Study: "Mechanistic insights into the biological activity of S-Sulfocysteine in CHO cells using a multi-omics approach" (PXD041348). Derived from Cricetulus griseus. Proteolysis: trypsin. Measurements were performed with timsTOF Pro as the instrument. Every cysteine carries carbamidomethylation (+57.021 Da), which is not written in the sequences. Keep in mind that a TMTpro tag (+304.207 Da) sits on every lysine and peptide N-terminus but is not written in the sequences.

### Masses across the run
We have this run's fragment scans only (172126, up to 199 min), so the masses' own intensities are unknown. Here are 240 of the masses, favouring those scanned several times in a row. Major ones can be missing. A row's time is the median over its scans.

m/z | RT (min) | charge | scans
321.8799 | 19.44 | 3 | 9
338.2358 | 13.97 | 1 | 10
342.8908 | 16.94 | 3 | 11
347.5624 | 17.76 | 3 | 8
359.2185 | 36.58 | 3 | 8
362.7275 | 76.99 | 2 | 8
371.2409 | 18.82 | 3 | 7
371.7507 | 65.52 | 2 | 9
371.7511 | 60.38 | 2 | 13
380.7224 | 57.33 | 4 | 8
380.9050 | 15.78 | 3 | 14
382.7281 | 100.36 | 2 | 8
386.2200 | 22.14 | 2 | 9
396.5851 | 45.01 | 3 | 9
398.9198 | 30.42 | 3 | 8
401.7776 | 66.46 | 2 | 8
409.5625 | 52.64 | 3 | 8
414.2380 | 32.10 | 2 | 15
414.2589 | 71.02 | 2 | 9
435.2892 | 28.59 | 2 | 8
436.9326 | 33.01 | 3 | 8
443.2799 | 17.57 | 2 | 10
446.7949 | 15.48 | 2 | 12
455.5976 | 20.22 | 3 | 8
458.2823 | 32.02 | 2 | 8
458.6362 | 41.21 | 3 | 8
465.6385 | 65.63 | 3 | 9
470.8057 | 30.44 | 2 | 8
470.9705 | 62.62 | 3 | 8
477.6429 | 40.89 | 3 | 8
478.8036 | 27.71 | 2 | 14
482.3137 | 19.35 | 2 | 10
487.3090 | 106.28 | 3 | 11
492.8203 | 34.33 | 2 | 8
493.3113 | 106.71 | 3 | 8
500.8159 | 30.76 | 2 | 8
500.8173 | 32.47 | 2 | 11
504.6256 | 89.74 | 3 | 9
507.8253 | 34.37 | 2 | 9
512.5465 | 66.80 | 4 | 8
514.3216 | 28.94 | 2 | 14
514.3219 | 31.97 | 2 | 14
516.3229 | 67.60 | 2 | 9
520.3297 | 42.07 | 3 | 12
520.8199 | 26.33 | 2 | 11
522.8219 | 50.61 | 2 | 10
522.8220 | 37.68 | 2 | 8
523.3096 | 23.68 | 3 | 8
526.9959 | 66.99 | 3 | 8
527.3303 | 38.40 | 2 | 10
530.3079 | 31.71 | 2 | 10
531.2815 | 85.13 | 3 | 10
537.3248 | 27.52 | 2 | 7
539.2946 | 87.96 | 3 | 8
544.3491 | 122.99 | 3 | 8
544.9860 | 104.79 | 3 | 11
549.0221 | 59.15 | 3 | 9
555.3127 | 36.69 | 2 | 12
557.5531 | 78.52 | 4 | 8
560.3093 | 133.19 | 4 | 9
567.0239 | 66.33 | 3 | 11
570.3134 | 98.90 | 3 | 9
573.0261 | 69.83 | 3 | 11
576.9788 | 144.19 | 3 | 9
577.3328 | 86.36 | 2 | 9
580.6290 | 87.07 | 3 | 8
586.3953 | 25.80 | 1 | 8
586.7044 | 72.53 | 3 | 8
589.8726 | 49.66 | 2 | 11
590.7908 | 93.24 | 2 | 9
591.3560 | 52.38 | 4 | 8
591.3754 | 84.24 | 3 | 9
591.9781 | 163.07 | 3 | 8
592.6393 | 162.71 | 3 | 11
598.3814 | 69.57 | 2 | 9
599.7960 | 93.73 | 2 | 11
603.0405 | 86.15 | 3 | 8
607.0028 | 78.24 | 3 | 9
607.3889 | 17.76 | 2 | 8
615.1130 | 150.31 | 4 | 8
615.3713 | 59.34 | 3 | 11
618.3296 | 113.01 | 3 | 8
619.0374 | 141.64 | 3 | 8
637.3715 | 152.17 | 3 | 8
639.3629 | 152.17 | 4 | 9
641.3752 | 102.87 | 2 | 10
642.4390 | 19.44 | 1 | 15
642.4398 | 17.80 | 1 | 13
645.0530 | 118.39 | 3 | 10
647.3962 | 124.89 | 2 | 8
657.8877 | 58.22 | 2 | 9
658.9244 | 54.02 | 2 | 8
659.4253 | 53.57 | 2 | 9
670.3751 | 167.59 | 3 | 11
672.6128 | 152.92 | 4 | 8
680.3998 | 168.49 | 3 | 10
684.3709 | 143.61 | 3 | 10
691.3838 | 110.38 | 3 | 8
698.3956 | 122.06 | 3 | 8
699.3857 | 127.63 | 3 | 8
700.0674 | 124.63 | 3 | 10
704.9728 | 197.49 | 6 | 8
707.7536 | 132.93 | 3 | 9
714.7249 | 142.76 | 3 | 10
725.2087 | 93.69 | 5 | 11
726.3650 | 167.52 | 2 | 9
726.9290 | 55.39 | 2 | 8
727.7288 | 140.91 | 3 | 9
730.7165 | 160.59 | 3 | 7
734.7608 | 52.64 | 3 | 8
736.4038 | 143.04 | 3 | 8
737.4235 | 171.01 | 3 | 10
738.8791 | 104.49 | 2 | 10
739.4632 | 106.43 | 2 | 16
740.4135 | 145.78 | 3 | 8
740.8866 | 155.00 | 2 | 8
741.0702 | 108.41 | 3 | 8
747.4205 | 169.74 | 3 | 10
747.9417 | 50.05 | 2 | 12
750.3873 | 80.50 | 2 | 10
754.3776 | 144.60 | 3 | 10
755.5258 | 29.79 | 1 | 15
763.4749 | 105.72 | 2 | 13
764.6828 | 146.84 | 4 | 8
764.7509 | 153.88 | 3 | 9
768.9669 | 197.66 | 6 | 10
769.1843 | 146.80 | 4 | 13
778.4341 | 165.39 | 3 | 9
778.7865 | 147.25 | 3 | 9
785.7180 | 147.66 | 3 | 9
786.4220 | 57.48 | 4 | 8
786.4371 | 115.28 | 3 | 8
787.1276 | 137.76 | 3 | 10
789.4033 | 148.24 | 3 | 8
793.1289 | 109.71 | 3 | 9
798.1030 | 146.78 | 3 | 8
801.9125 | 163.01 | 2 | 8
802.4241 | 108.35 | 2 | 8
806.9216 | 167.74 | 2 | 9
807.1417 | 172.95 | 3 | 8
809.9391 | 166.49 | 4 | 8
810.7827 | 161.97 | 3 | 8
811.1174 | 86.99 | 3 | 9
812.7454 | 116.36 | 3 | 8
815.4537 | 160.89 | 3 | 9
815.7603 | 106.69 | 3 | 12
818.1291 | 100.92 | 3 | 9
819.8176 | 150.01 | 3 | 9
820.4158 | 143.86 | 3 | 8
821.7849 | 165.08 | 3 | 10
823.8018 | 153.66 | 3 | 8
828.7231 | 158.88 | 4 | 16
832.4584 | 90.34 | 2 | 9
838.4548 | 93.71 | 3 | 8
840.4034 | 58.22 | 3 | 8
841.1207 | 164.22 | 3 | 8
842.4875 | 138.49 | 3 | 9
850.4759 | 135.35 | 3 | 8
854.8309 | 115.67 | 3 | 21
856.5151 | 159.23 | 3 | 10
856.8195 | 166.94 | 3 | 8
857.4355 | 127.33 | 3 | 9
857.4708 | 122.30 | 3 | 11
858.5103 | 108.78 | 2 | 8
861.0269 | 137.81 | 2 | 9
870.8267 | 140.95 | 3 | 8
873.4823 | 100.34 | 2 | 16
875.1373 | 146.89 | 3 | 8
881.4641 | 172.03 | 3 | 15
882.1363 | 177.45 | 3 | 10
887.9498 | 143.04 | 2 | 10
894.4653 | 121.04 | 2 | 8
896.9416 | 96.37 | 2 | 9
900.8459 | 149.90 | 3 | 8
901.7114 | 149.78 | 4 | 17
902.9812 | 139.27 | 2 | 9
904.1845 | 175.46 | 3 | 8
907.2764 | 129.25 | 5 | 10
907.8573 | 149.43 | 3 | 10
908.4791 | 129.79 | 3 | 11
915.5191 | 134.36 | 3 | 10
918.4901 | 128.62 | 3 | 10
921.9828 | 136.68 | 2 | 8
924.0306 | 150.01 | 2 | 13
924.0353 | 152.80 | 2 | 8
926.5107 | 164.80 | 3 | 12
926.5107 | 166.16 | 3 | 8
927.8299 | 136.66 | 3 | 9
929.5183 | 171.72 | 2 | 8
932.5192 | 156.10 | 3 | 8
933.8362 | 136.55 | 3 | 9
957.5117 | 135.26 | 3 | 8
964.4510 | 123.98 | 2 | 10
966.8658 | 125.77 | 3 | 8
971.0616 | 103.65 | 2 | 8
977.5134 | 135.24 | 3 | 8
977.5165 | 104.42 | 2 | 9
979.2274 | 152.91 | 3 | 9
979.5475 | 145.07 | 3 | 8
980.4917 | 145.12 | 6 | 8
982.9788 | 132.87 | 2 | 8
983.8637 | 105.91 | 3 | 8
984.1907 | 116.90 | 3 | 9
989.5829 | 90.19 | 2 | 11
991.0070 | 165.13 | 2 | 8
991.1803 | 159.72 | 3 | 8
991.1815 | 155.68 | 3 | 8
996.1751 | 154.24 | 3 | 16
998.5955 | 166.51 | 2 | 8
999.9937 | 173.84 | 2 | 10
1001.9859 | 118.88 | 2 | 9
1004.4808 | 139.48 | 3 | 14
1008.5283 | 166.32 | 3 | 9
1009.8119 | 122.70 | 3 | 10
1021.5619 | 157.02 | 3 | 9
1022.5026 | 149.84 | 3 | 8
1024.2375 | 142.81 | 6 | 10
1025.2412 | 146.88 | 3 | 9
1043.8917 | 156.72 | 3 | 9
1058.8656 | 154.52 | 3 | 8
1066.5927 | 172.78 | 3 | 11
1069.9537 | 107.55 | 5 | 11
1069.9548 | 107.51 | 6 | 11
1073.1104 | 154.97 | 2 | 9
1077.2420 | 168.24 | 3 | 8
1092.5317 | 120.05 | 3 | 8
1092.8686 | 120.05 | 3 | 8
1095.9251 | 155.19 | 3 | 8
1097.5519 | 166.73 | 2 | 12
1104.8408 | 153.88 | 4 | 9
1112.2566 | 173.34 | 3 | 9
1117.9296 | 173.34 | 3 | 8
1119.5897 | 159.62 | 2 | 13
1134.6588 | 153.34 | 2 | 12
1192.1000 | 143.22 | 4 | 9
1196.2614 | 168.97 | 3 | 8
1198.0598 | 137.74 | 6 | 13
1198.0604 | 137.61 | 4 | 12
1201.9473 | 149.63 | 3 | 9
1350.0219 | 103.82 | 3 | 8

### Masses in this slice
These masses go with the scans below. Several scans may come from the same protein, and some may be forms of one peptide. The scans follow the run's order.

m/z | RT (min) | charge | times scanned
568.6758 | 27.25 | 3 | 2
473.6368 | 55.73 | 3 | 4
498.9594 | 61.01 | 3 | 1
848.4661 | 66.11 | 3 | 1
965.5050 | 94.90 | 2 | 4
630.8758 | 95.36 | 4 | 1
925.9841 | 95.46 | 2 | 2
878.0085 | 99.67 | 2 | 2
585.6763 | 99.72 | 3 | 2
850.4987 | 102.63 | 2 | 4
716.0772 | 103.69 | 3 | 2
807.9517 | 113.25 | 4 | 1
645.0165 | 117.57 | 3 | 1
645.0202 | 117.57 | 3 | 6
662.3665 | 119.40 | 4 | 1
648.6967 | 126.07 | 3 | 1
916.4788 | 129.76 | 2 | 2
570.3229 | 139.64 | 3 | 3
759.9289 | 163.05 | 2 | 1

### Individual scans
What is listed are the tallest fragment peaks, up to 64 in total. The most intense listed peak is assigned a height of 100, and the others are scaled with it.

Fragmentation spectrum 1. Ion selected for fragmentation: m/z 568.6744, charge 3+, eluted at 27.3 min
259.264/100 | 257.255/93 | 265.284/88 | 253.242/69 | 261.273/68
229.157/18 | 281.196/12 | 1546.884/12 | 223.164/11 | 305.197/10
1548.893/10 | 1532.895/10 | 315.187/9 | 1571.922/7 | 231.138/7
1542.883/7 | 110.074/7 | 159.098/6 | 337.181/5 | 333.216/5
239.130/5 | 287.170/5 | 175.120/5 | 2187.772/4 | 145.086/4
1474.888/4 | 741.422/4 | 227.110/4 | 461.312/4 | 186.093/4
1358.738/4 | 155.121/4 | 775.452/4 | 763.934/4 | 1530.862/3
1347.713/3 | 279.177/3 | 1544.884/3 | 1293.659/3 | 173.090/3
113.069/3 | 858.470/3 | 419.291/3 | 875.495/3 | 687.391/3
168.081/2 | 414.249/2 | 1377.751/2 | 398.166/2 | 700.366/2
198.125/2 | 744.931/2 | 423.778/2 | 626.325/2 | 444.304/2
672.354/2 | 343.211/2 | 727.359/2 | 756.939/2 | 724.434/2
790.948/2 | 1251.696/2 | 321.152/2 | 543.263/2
Assignments:
175.12	y1
343.21	y3
414.25	y4
423.78	y5++
461.31	b1
858.47	b5
756.94	b9-NH3++
Leading candidate: RPQGDKAPAR
Estimated confidence: high

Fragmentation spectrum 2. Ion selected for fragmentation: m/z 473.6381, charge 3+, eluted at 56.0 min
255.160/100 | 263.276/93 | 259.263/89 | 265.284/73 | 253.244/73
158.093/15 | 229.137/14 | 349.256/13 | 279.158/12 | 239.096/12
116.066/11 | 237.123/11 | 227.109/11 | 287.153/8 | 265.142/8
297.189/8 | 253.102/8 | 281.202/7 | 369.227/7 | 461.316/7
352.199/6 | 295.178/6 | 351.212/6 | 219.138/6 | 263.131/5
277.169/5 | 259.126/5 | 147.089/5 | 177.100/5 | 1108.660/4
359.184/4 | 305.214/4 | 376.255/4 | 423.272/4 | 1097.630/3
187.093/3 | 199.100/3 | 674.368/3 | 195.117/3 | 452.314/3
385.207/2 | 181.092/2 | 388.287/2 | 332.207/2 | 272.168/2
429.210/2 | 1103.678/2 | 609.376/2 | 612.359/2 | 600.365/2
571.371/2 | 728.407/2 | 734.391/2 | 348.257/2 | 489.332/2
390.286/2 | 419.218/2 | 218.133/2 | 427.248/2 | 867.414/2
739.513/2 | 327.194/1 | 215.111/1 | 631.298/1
Assignments:
272.17	y2
369.23	y3
376.26	b1
489.33	b2
461.32	b3++
158.09	y1-NH3
351.21	y3-H2O
352.20	y3-NH3
452.31	b3-H2O++
348.26	a1
305.21	tag ion
Leading candidate: ALKEPPR
Estimated confidence: high

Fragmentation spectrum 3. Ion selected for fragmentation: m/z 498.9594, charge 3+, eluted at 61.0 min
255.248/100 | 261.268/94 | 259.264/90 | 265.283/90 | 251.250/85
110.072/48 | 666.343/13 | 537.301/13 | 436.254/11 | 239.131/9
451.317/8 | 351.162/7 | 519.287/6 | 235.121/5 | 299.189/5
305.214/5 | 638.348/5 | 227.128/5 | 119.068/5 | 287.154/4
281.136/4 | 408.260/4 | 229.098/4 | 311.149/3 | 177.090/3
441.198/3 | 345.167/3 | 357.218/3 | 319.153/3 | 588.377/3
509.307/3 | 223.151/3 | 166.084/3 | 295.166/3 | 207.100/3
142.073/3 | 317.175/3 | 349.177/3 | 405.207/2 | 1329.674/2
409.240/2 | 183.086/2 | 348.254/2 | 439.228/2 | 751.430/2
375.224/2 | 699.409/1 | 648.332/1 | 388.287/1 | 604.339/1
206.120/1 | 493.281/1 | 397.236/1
Assignments:
451.32	y1
588.38	y2
436.25	b1
537.30	b2
666.34	b3
699.41	y3-NH3
519.29	b2-H2O
648.33	b3-H2O
408.26	a1
509.31	a2
638.35	a3
493.28	prec-NH3+++
110.07	imm H
305.21	tag ion
Leading candidate: MTEIQHK
Estimated confidence: high

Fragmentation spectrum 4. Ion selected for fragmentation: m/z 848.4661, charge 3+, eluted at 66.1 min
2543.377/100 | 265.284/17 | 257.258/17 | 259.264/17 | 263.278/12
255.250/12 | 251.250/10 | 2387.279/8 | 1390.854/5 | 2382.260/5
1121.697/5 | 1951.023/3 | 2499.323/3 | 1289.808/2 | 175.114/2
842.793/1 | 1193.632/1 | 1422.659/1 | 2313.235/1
Assignments:
1422.66	y14
1121.70	b5
1289.81	b7
1390.85	b8
842.79	prec-NH3+++
2543.38	prec
Leading candidate: VSTPKPATPSTDSSTTTTR
Estimated confidence: low

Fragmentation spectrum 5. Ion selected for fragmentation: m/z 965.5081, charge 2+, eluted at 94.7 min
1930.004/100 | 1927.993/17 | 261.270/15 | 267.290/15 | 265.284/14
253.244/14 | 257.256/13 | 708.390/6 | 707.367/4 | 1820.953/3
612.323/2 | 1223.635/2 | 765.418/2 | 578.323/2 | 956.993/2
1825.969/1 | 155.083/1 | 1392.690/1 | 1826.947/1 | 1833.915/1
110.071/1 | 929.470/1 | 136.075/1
Assignments: none
Leading candidate: no reliable match

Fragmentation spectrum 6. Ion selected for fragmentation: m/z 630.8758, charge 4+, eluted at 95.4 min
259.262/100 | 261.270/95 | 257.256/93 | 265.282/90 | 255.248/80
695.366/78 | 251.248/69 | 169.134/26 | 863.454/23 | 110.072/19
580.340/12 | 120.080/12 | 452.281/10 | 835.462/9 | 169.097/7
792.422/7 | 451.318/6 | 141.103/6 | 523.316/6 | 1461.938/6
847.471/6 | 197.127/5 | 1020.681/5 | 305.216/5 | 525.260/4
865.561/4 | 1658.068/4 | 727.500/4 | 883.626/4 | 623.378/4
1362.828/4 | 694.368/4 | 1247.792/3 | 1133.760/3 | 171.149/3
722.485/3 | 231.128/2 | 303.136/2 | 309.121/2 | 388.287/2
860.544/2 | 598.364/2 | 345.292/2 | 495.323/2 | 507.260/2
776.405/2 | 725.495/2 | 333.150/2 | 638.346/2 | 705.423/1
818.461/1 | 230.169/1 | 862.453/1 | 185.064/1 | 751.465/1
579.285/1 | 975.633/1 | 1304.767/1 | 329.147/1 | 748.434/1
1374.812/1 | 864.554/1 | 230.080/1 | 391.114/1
Assignments:
451.32	y1
883.63	y2
1020.68	y3
1133.76	y4
1362.83	y6
452.28	b1
523.32	b2
580.34	b3
695.37	b4
792.42	b5
863.45	b6
495.32	a2
835.46	a6
329.15	internal-VND
638.35	internal-PVVNDI
110.07	imm H
120.08	imm F
305.22	tag ion
Leading candidate: FAGDPAPVVNDIHKK
Estimated confidence: very high

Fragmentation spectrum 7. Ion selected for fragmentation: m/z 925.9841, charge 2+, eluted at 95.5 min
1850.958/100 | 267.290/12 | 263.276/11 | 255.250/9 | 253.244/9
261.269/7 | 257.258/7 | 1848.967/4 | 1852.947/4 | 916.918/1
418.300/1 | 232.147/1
Assignments:
418.30	b1
Leading candidate: ILGTAQSVGCNVDGR
Estimated confidence: low

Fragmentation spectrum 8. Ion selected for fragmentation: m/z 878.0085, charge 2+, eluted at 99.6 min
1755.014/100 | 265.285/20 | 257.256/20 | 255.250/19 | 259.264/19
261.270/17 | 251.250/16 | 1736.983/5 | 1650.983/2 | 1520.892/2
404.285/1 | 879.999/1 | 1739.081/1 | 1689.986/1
Assignments:
404.29	b1
1755.01	prec
Leading candidate: VSDIQSQLEK
Estimated confidence: low

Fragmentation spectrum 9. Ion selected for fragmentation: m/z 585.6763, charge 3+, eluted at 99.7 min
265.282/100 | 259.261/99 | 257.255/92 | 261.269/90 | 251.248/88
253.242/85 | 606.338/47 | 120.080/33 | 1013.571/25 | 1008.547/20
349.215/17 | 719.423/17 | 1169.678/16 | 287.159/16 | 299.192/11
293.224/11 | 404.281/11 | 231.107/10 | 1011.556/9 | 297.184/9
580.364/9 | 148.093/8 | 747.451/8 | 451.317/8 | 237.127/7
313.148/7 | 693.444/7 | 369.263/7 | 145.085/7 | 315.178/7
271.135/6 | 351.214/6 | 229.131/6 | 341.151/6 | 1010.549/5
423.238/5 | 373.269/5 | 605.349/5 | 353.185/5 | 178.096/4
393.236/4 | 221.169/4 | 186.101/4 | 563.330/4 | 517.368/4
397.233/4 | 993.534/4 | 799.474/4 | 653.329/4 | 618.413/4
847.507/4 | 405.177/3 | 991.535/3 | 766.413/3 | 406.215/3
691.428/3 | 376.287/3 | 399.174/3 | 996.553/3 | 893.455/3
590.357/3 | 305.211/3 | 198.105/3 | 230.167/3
Assignments:
451.32	y1
580.36	y2
693.44	y3
404.28	b1
606.34	b3
719.42	b4
563.33	y2-NH3
376.29	a1
691.43	a4
305.21	tag ion
Leading candidate: VSDIQSQLEK
Estimated confidence: high

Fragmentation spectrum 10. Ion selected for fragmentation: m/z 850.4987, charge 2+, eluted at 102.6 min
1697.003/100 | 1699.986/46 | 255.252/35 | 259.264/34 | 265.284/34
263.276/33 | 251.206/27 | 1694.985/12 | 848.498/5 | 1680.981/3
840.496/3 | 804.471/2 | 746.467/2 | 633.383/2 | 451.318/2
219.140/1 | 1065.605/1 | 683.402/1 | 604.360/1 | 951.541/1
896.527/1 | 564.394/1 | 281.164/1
Assignments: none
Leading candidate: no confident match

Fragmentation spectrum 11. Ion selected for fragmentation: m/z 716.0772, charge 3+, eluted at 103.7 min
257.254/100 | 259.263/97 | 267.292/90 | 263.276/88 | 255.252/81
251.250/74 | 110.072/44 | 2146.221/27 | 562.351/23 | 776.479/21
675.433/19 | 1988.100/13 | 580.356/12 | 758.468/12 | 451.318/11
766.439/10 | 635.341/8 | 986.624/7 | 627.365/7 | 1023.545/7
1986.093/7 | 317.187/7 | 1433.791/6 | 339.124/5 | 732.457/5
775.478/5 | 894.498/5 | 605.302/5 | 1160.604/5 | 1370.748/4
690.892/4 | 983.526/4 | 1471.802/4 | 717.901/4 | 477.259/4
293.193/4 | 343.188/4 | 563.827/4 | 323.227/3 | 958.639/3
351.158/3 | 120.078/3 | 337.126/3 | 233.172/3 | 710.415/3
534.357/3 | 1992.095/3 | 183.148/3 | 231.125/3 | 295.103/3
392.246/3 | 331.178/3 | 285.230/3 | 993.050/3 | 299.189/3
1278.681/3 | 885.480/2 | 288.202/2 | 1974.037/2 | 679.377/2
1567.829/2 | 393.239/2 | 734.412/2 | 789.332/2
Assignments:
451.32	y1
580.36	y2
766.44	y3
894.50	y4
1023.55	y5
1160.60	y6
1370.75	y8
1471.80	y9
392.25	b1
562.35	b3
675.43	b4
776.48	b5
986.62	b7
690.89	b10++
1567.83	y10-NH3
758.47	b5-H2O
534.36	a3
2146.22	prec
605.30	internal-PIHEQ
110.07	imm H
Leading candidate: SGIITPIHEQWEK
Estimated confidence: very high

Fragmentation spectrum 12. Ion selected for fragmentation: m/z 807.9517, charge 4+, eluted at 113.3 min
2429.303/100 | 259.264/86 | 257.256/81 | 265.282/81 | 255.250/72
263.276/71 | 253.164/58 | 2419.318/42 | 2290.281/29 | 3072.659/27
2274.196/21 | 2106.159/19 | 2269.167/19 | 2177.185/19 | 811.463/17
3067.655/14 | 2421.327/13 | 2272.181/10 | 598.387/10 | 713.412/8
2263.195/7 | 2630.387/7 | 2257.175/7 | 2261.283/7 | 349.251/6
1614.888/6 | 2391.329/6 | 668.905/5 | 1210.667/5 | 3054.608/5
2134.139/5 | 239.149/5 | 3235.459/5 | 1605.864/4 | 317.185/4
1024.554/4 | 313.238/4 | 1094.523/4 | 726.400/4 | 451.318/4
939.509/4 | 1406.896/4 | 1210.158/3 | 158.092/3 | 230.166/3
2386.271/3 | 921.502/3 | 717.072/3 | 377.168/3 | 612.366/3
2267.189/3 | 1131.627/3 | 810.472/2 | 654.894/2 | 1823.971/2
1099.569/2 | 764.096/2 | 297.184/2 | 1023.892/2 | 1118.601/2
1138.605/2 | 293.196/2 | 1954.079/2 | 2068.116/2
Assignments:
451.32	y1
598.39	y2
713.41	y3
810.47	y4
939.51	y5
2106.16	b14
2177.19	b15
726.40	b15+++
2290.28	b16
764.10	b16+++
2419.32	b17
1210.16	b17++
921.50	y5-H2O
2391.33	a17
1614.89	prec++
1210.67	b17++ iso1
Leading candidate: IADENGKPRPAFSNALEPDFK
Estimated confidence: high

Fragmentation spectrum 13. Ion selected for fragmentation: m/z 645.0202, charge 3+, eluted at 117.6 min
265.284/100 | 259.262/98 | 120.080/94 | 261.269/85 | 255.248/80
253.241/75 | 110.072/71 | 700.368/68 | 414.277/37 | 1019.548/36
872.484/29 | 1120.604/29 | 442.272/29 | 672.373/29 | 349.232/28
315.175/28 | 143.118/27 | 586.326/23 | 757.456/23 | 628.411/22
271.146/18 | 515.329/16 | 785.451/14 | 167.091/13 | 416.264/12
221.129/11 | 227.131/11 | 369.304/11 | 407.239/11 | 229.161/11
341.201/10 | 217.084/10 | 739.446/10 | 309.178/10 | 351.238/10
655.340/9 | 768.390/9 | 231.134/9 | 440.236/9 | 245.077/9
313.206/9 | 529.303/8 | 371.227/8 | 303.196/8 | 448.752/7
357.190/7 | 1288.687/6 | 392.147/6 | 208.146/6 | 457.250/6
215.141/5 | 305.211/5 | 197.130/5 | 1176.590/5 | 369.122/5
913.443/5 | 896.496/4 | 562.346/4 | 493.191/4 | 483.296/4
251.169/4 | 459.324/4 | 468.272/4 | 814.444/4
Assignments:
416.26	y4
515.33	y5
628.41	y6
757.46	y7
872.48	y8
1019.55	y9
1120.60	y10
442.27	b1
529.30	b2
586.33	b3
700.37	b4
1176.59	b8
739.45	y7-H2O
896.50	b6-H2O
448.75	b6-H2O++
414.28	a1
672.37	a4
392.15	internal-FDE
493.19	internal-TFDE
110.07	imm H
120.08	imm F
305.21	tag ion
Leading candidate: HSGNITFDEIVGIAR
Estimated confidence: very high

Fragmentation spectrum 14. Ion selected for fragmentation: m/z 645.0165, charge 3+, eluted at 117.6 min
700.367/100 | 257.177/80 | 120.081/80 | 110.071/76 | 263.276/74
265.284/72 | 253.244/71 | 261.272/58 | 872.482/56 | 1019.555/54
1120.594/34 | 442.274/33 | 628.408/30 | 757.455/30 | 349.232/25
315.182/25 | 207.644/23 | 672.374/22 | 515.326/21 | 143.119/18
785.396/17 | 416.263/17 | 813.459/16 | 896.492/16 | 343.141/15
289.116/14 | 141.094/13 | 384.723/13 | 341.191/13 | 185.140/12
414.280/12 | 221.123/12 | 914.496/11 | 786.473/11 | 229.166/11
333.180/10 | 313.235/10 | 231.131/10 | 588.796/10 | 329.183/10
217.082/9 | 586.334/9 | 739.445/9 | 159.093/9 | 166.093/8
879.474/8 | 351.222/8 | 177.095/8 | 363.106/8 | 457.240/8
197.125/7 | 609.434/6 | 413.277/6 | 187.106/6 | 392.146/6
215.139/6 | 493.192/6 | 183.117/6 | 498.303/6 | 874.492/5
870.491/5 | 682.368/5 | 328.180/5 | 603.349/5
The same precursor as scan 13 and at about the same time. The peaks in common include that scan's b4, y4, y5, y6, y7, y8, y9 and y10.
Assignments:
416.26	y4
515.33	y5
628.41	y6
757.46	y7
872.48	y8
1019.56	y9
1120.59	y10
442.27	b1
586.33	b3
700.37	b4
813.46	b5
914.50	b6
588.80	b8++
498.30	y5-NH3
739.45	y7-H2O
682.37	b4-H2O
896.49	b6-H2O
414.28	a1
672.37	a4
215.14	internal-IT
329.18	internal-NIT
392.15	internal-FDE
493.19	internal-TFDE
110.07	imm H
120.08	imm F
Leading candidate: HSGNITFDEIVGIAR
Estimated confidence: very high

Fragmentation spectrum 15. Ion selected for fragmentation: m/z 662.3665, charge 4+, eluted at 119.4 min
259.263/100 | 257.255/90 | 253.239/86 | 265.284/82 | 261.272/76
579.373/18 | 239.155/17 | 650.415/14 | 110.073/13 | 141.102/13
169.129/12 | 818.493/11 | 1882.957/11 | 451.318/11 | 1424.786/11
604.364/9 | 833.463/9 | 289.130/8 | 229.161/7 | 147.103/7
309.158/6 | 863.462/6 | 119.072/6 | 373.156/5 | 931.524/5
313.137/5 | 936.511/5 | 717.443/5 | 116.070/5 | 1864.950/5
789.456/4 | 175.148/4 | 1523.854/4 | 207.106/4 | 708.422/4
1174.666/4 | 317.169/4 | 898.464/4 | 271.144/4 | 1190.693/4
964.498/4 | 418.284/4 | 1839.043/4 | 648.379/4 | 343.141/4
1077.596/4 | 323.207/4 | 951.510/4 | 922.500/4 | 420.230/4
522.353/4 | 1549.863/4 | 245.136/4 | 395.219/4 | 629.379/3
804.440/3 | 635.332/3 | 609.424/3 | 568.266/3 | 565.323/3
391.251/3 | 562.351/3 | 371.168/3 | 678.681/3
Assignments:
451.32	y1
522.35	y2
579.37	y3
650.42	y4
604.36	b3
717.44	b4
818.49	b5
1077.60	b7
1190.69	b8
1424.79	b10
1523.85	b11
863.46	b13++
562.35	y3-NH3
931.52	b6-H2O
898.46	b14-NH3++
1882.96	b15-NH3
110.07	imm H
Leading candidate: LGELTMQLHPVSDSSPAGAK
Estimated confidence: very high

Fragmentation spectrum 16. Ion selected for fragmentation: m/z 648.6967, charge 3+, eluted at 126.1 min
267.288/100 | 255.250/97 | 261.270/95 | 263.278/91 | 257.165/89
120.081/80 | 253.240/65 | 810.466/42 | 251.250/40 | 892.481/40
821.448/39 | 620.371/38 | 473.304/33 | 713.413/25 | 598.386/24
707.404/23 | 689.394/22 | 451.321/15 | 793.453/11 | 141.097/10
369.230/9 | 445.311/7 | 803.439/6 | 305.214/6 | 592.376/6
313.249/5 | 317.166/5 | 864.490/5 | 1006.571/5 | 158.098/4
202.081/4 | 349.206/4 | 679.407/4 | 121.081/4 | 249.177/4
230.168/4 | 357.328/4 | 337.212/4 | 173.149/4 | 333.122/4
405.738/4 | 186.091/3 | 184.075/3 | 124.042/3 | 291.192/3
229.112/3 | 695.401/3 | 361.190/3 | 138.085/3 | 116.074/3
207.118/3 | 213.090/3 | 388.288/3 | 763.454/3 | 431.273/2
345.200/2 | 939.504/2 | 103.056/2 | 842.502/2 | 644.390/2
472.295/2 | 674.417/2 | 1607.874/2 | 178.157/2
Relative to scan 12, the neutral mass is about 1284.71 Da lighter. Recurring here: scan 12's y1, y2, y3, y4 and y5. Moved by the same mass: that scan's b14 to 821.45 (b5 here), b15 to 892.48 (b6 here).
Assignments:
451.32	y1
598.39	y2
713.41	y3
810.47	y4
405.74	y4++
939.50	y5
473.30	b2
620.37	b3
707.40	b4
821.45	b5
892.48	b6
695.40	y3-H2O
689.39	b4-H2O
803.44	b5-H2O
445.31	a2
592.38	a3
679.41	a4
793.45	a5
864.49	a6
120.08	imm F
305.21	tag ion
Leading candidate: PAFSNALEPDFK
Estimated confidence: very high

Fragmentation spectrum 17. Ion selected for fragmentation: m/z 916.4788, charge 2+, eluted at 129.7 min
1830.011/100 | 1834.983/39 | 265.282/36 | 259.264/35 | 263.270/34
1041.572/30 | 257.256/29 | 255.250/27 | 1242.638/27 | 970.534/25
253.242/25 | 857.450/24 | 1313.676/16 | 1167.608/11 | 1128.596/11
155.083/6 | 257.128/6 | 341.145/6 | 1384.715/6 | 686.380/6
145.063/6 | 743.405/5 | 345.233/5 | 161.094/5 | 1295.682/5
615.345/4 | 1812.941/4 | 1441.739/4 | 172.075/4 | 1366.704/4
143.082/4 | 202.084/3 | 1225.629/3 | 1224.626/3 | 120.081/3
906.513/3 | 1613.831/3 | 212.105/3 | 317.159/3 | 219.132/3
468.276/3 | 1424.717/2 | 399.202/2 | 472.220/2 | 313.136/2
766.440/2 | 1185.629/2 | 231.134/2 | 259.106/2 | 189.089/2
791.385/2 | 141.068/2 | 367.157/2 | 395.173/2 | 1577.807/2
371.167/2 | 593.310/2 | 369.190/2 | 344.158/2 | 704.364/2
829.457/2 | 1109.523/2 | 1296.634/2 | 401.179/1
Assignments: none
Leading candidate: no reliable match

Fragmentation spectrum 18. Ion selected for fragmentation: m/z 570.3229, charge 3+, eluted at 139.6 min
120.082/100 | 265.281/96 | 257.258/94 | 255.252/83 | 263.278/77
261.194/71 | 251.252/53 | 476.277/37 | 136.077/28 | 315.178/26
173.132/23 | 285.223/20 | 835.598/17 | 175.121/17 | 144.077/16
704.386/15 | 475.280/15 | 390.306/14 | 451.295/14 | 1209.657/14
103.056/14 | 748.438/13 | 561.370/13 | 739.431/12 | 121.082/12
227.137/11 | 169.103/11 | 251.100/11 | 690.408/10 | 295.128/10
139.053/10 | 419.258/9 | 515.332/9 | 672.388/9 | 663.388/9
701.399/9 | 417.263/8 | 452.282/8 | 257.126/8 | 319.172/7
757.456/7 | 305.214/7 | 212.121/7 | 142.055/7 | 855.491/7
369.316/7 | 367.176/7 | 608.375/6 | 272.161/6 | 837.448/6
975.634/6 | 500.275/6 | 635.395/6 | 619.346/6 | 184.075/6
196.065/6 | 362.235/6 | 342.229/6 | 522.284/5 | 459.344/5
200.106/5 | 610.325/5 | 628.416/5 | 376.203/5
Against scan 14, the neutral mass is about 224.08 Da lighter. Shared peaks include scan 14's y5, y6 and y7. Moved by the same mass: scan 14's b4 to 476.28 (b2 here), b6 to 690.41 (b4 here).
Assignments:
175.12	y1
515.33	y5
628.42	y6
757.46	y7
362.24	b1
476.28	b2
690.41	b4
672.39	b4-H2O
561.37	a3
120.08	imm F
305.21	tag ion
Leading candidate: GNITFDEIVGIAR
Estimated confidence: high

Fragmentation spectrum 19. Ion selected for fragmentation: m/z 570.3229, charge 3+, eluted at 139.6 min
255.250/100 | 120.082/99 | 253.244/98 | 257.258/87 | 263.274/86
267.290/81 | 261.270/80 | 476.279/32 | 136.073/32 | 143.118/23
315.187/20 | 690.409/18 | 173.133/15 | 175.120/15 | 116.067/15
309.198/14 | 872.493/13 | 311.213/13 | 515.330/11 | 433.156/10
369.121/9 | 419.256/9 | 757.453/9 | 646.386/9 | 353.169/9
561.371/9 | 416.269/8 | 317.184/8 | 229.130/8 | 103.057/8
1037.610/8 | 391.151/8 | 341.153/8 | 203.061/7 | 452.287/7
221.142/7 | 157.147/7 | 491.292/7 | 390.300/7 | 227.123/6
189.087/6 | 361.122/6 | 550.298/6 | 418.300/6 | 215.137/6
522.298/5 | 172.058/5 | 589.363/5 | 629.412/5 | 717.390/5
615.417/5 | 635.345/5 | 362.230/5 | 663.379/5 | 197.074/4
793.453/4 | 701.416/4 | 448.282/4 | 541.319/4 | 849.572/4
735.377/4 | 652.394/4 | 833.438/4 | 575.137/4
Same precursor as scan 18 and at about the same time. Recurring here: scan 18's b1, b2, b4, y1, y5 and y7.
Assignments:
175.12	y1
416.27	y4
515.33	y5
757.45	y7
872.49	y8
362.23	b1
476.28	b2
589.36	b3
690.41	b4
229.13	y2-NH3
448.28	a2
561.37	a3
120.08	imm F
Leading candidate: GNITFDEIVGIAR
Estimated confidence: high

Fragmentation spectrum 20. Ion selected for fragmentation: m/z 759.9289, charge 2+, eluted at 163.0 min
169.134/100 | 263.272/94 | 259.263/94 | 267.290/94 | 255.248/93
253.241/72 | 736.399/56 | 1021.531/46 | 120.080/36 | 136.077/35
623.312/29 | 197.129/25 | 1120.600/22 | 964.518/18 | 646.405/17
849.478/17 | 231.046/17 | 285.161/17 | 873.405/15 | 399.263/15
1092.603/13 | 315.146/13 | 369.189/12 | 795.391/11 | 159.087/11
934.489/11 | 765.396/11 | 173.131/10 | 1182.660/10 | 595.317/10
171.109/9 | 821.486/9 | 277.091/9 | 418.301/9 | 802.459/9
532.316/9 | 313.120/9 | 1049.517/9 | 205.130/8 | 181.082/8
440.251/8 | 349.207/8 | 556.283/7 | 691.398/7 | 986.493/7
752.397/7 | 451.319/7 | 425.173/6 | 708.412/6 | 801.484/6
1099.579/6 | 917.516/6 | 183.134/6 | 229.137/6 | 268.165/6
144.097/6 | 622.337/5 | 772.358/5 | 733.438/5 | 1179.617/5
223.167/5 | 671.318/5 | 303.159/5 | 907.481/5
Assignments:
399.26	y4
623.31	b3
736.40	b4
849.48	b5
964.52	b6
1021.53	b7
1120.60	b8
595.32	a3
821.49	a5
1092.60	a8
Leading candidate: ASCLLDGVPVAL
Estimated confidence: very high

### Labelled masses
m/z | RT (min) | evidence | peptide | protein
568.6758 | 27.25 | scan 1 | RPQGDKAPAR | Dag1
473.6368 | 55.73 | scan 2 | ALKEPPR | Rpl12
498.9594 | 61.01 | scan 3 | MTEIQHK | Ddx18
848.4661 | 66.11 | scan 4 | VSTPKPATPSTDSSTTTTR (uncertain) | Dag1, if the peptide is right
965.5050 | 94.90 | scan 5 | unknown | -
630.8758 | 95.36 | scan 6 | FAGDPAPVVNDIHKK | Dag1
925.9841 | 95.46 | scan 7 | ILGTAQSVGCNVDGR (uncertain) | Rpl12, if the peptide is right
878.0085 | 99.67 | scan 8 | VSDIQSQLEK (uncertain) | Ddx18, if the peptide is right
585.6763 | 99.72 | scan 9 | VSDIQSQLEK | Ddx18
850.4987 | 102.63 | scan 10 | unknown | -
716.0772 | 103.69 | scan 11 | SGIITPIHEQWEK | Psmf1
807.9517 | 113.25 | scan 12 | IADENGKPRPAFSNALEPDFK | Dag1
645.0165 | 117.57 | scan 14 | HSGNITFDEIVGIAR | Rpl12
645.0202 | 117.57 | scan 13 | HSGNITFDEIVGIAR | Rpl12
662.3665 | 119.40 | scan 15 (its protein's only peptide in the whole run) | LGELTMQLHPVSDSSPAGAK | Bacc1 (rests on one peptide)
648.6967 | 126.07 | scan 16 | PAFSNALEPDFK | Dag1
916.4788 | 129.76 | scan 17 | unknown | -
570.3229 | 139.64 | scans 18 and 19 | GNITFDEIVGIAR | Rpl12
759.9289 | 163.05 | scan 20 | ASCLLDGVPVAL | Nek7

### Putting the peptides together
- Scans 1, 6, 12 and 16: 4 peptides of Dystroglycan 1 (Dag1, A0A9J7K4Y0). These scans cover residues 598-607, 612-626 and 681-701 of its 895 residues. Scan 4 may belong here too.
- Scans 2, 13, 14, 18 and 19: 3 peptides of Large ribosomal subunit protein uL11 (Rpl12, A0A8C2M6V3). These scans cover residues 84-90 and 100-114 of its 172 residues. Scan 7 may belong here too.
- Scans 3 and 9: 2 peptides of ATP-dependent RNA helicase (Ddx18, A0A9J7JSD0). These scans cover residues 189-195 and 545-554 of its 657 residues. Scan 8 may belong here too.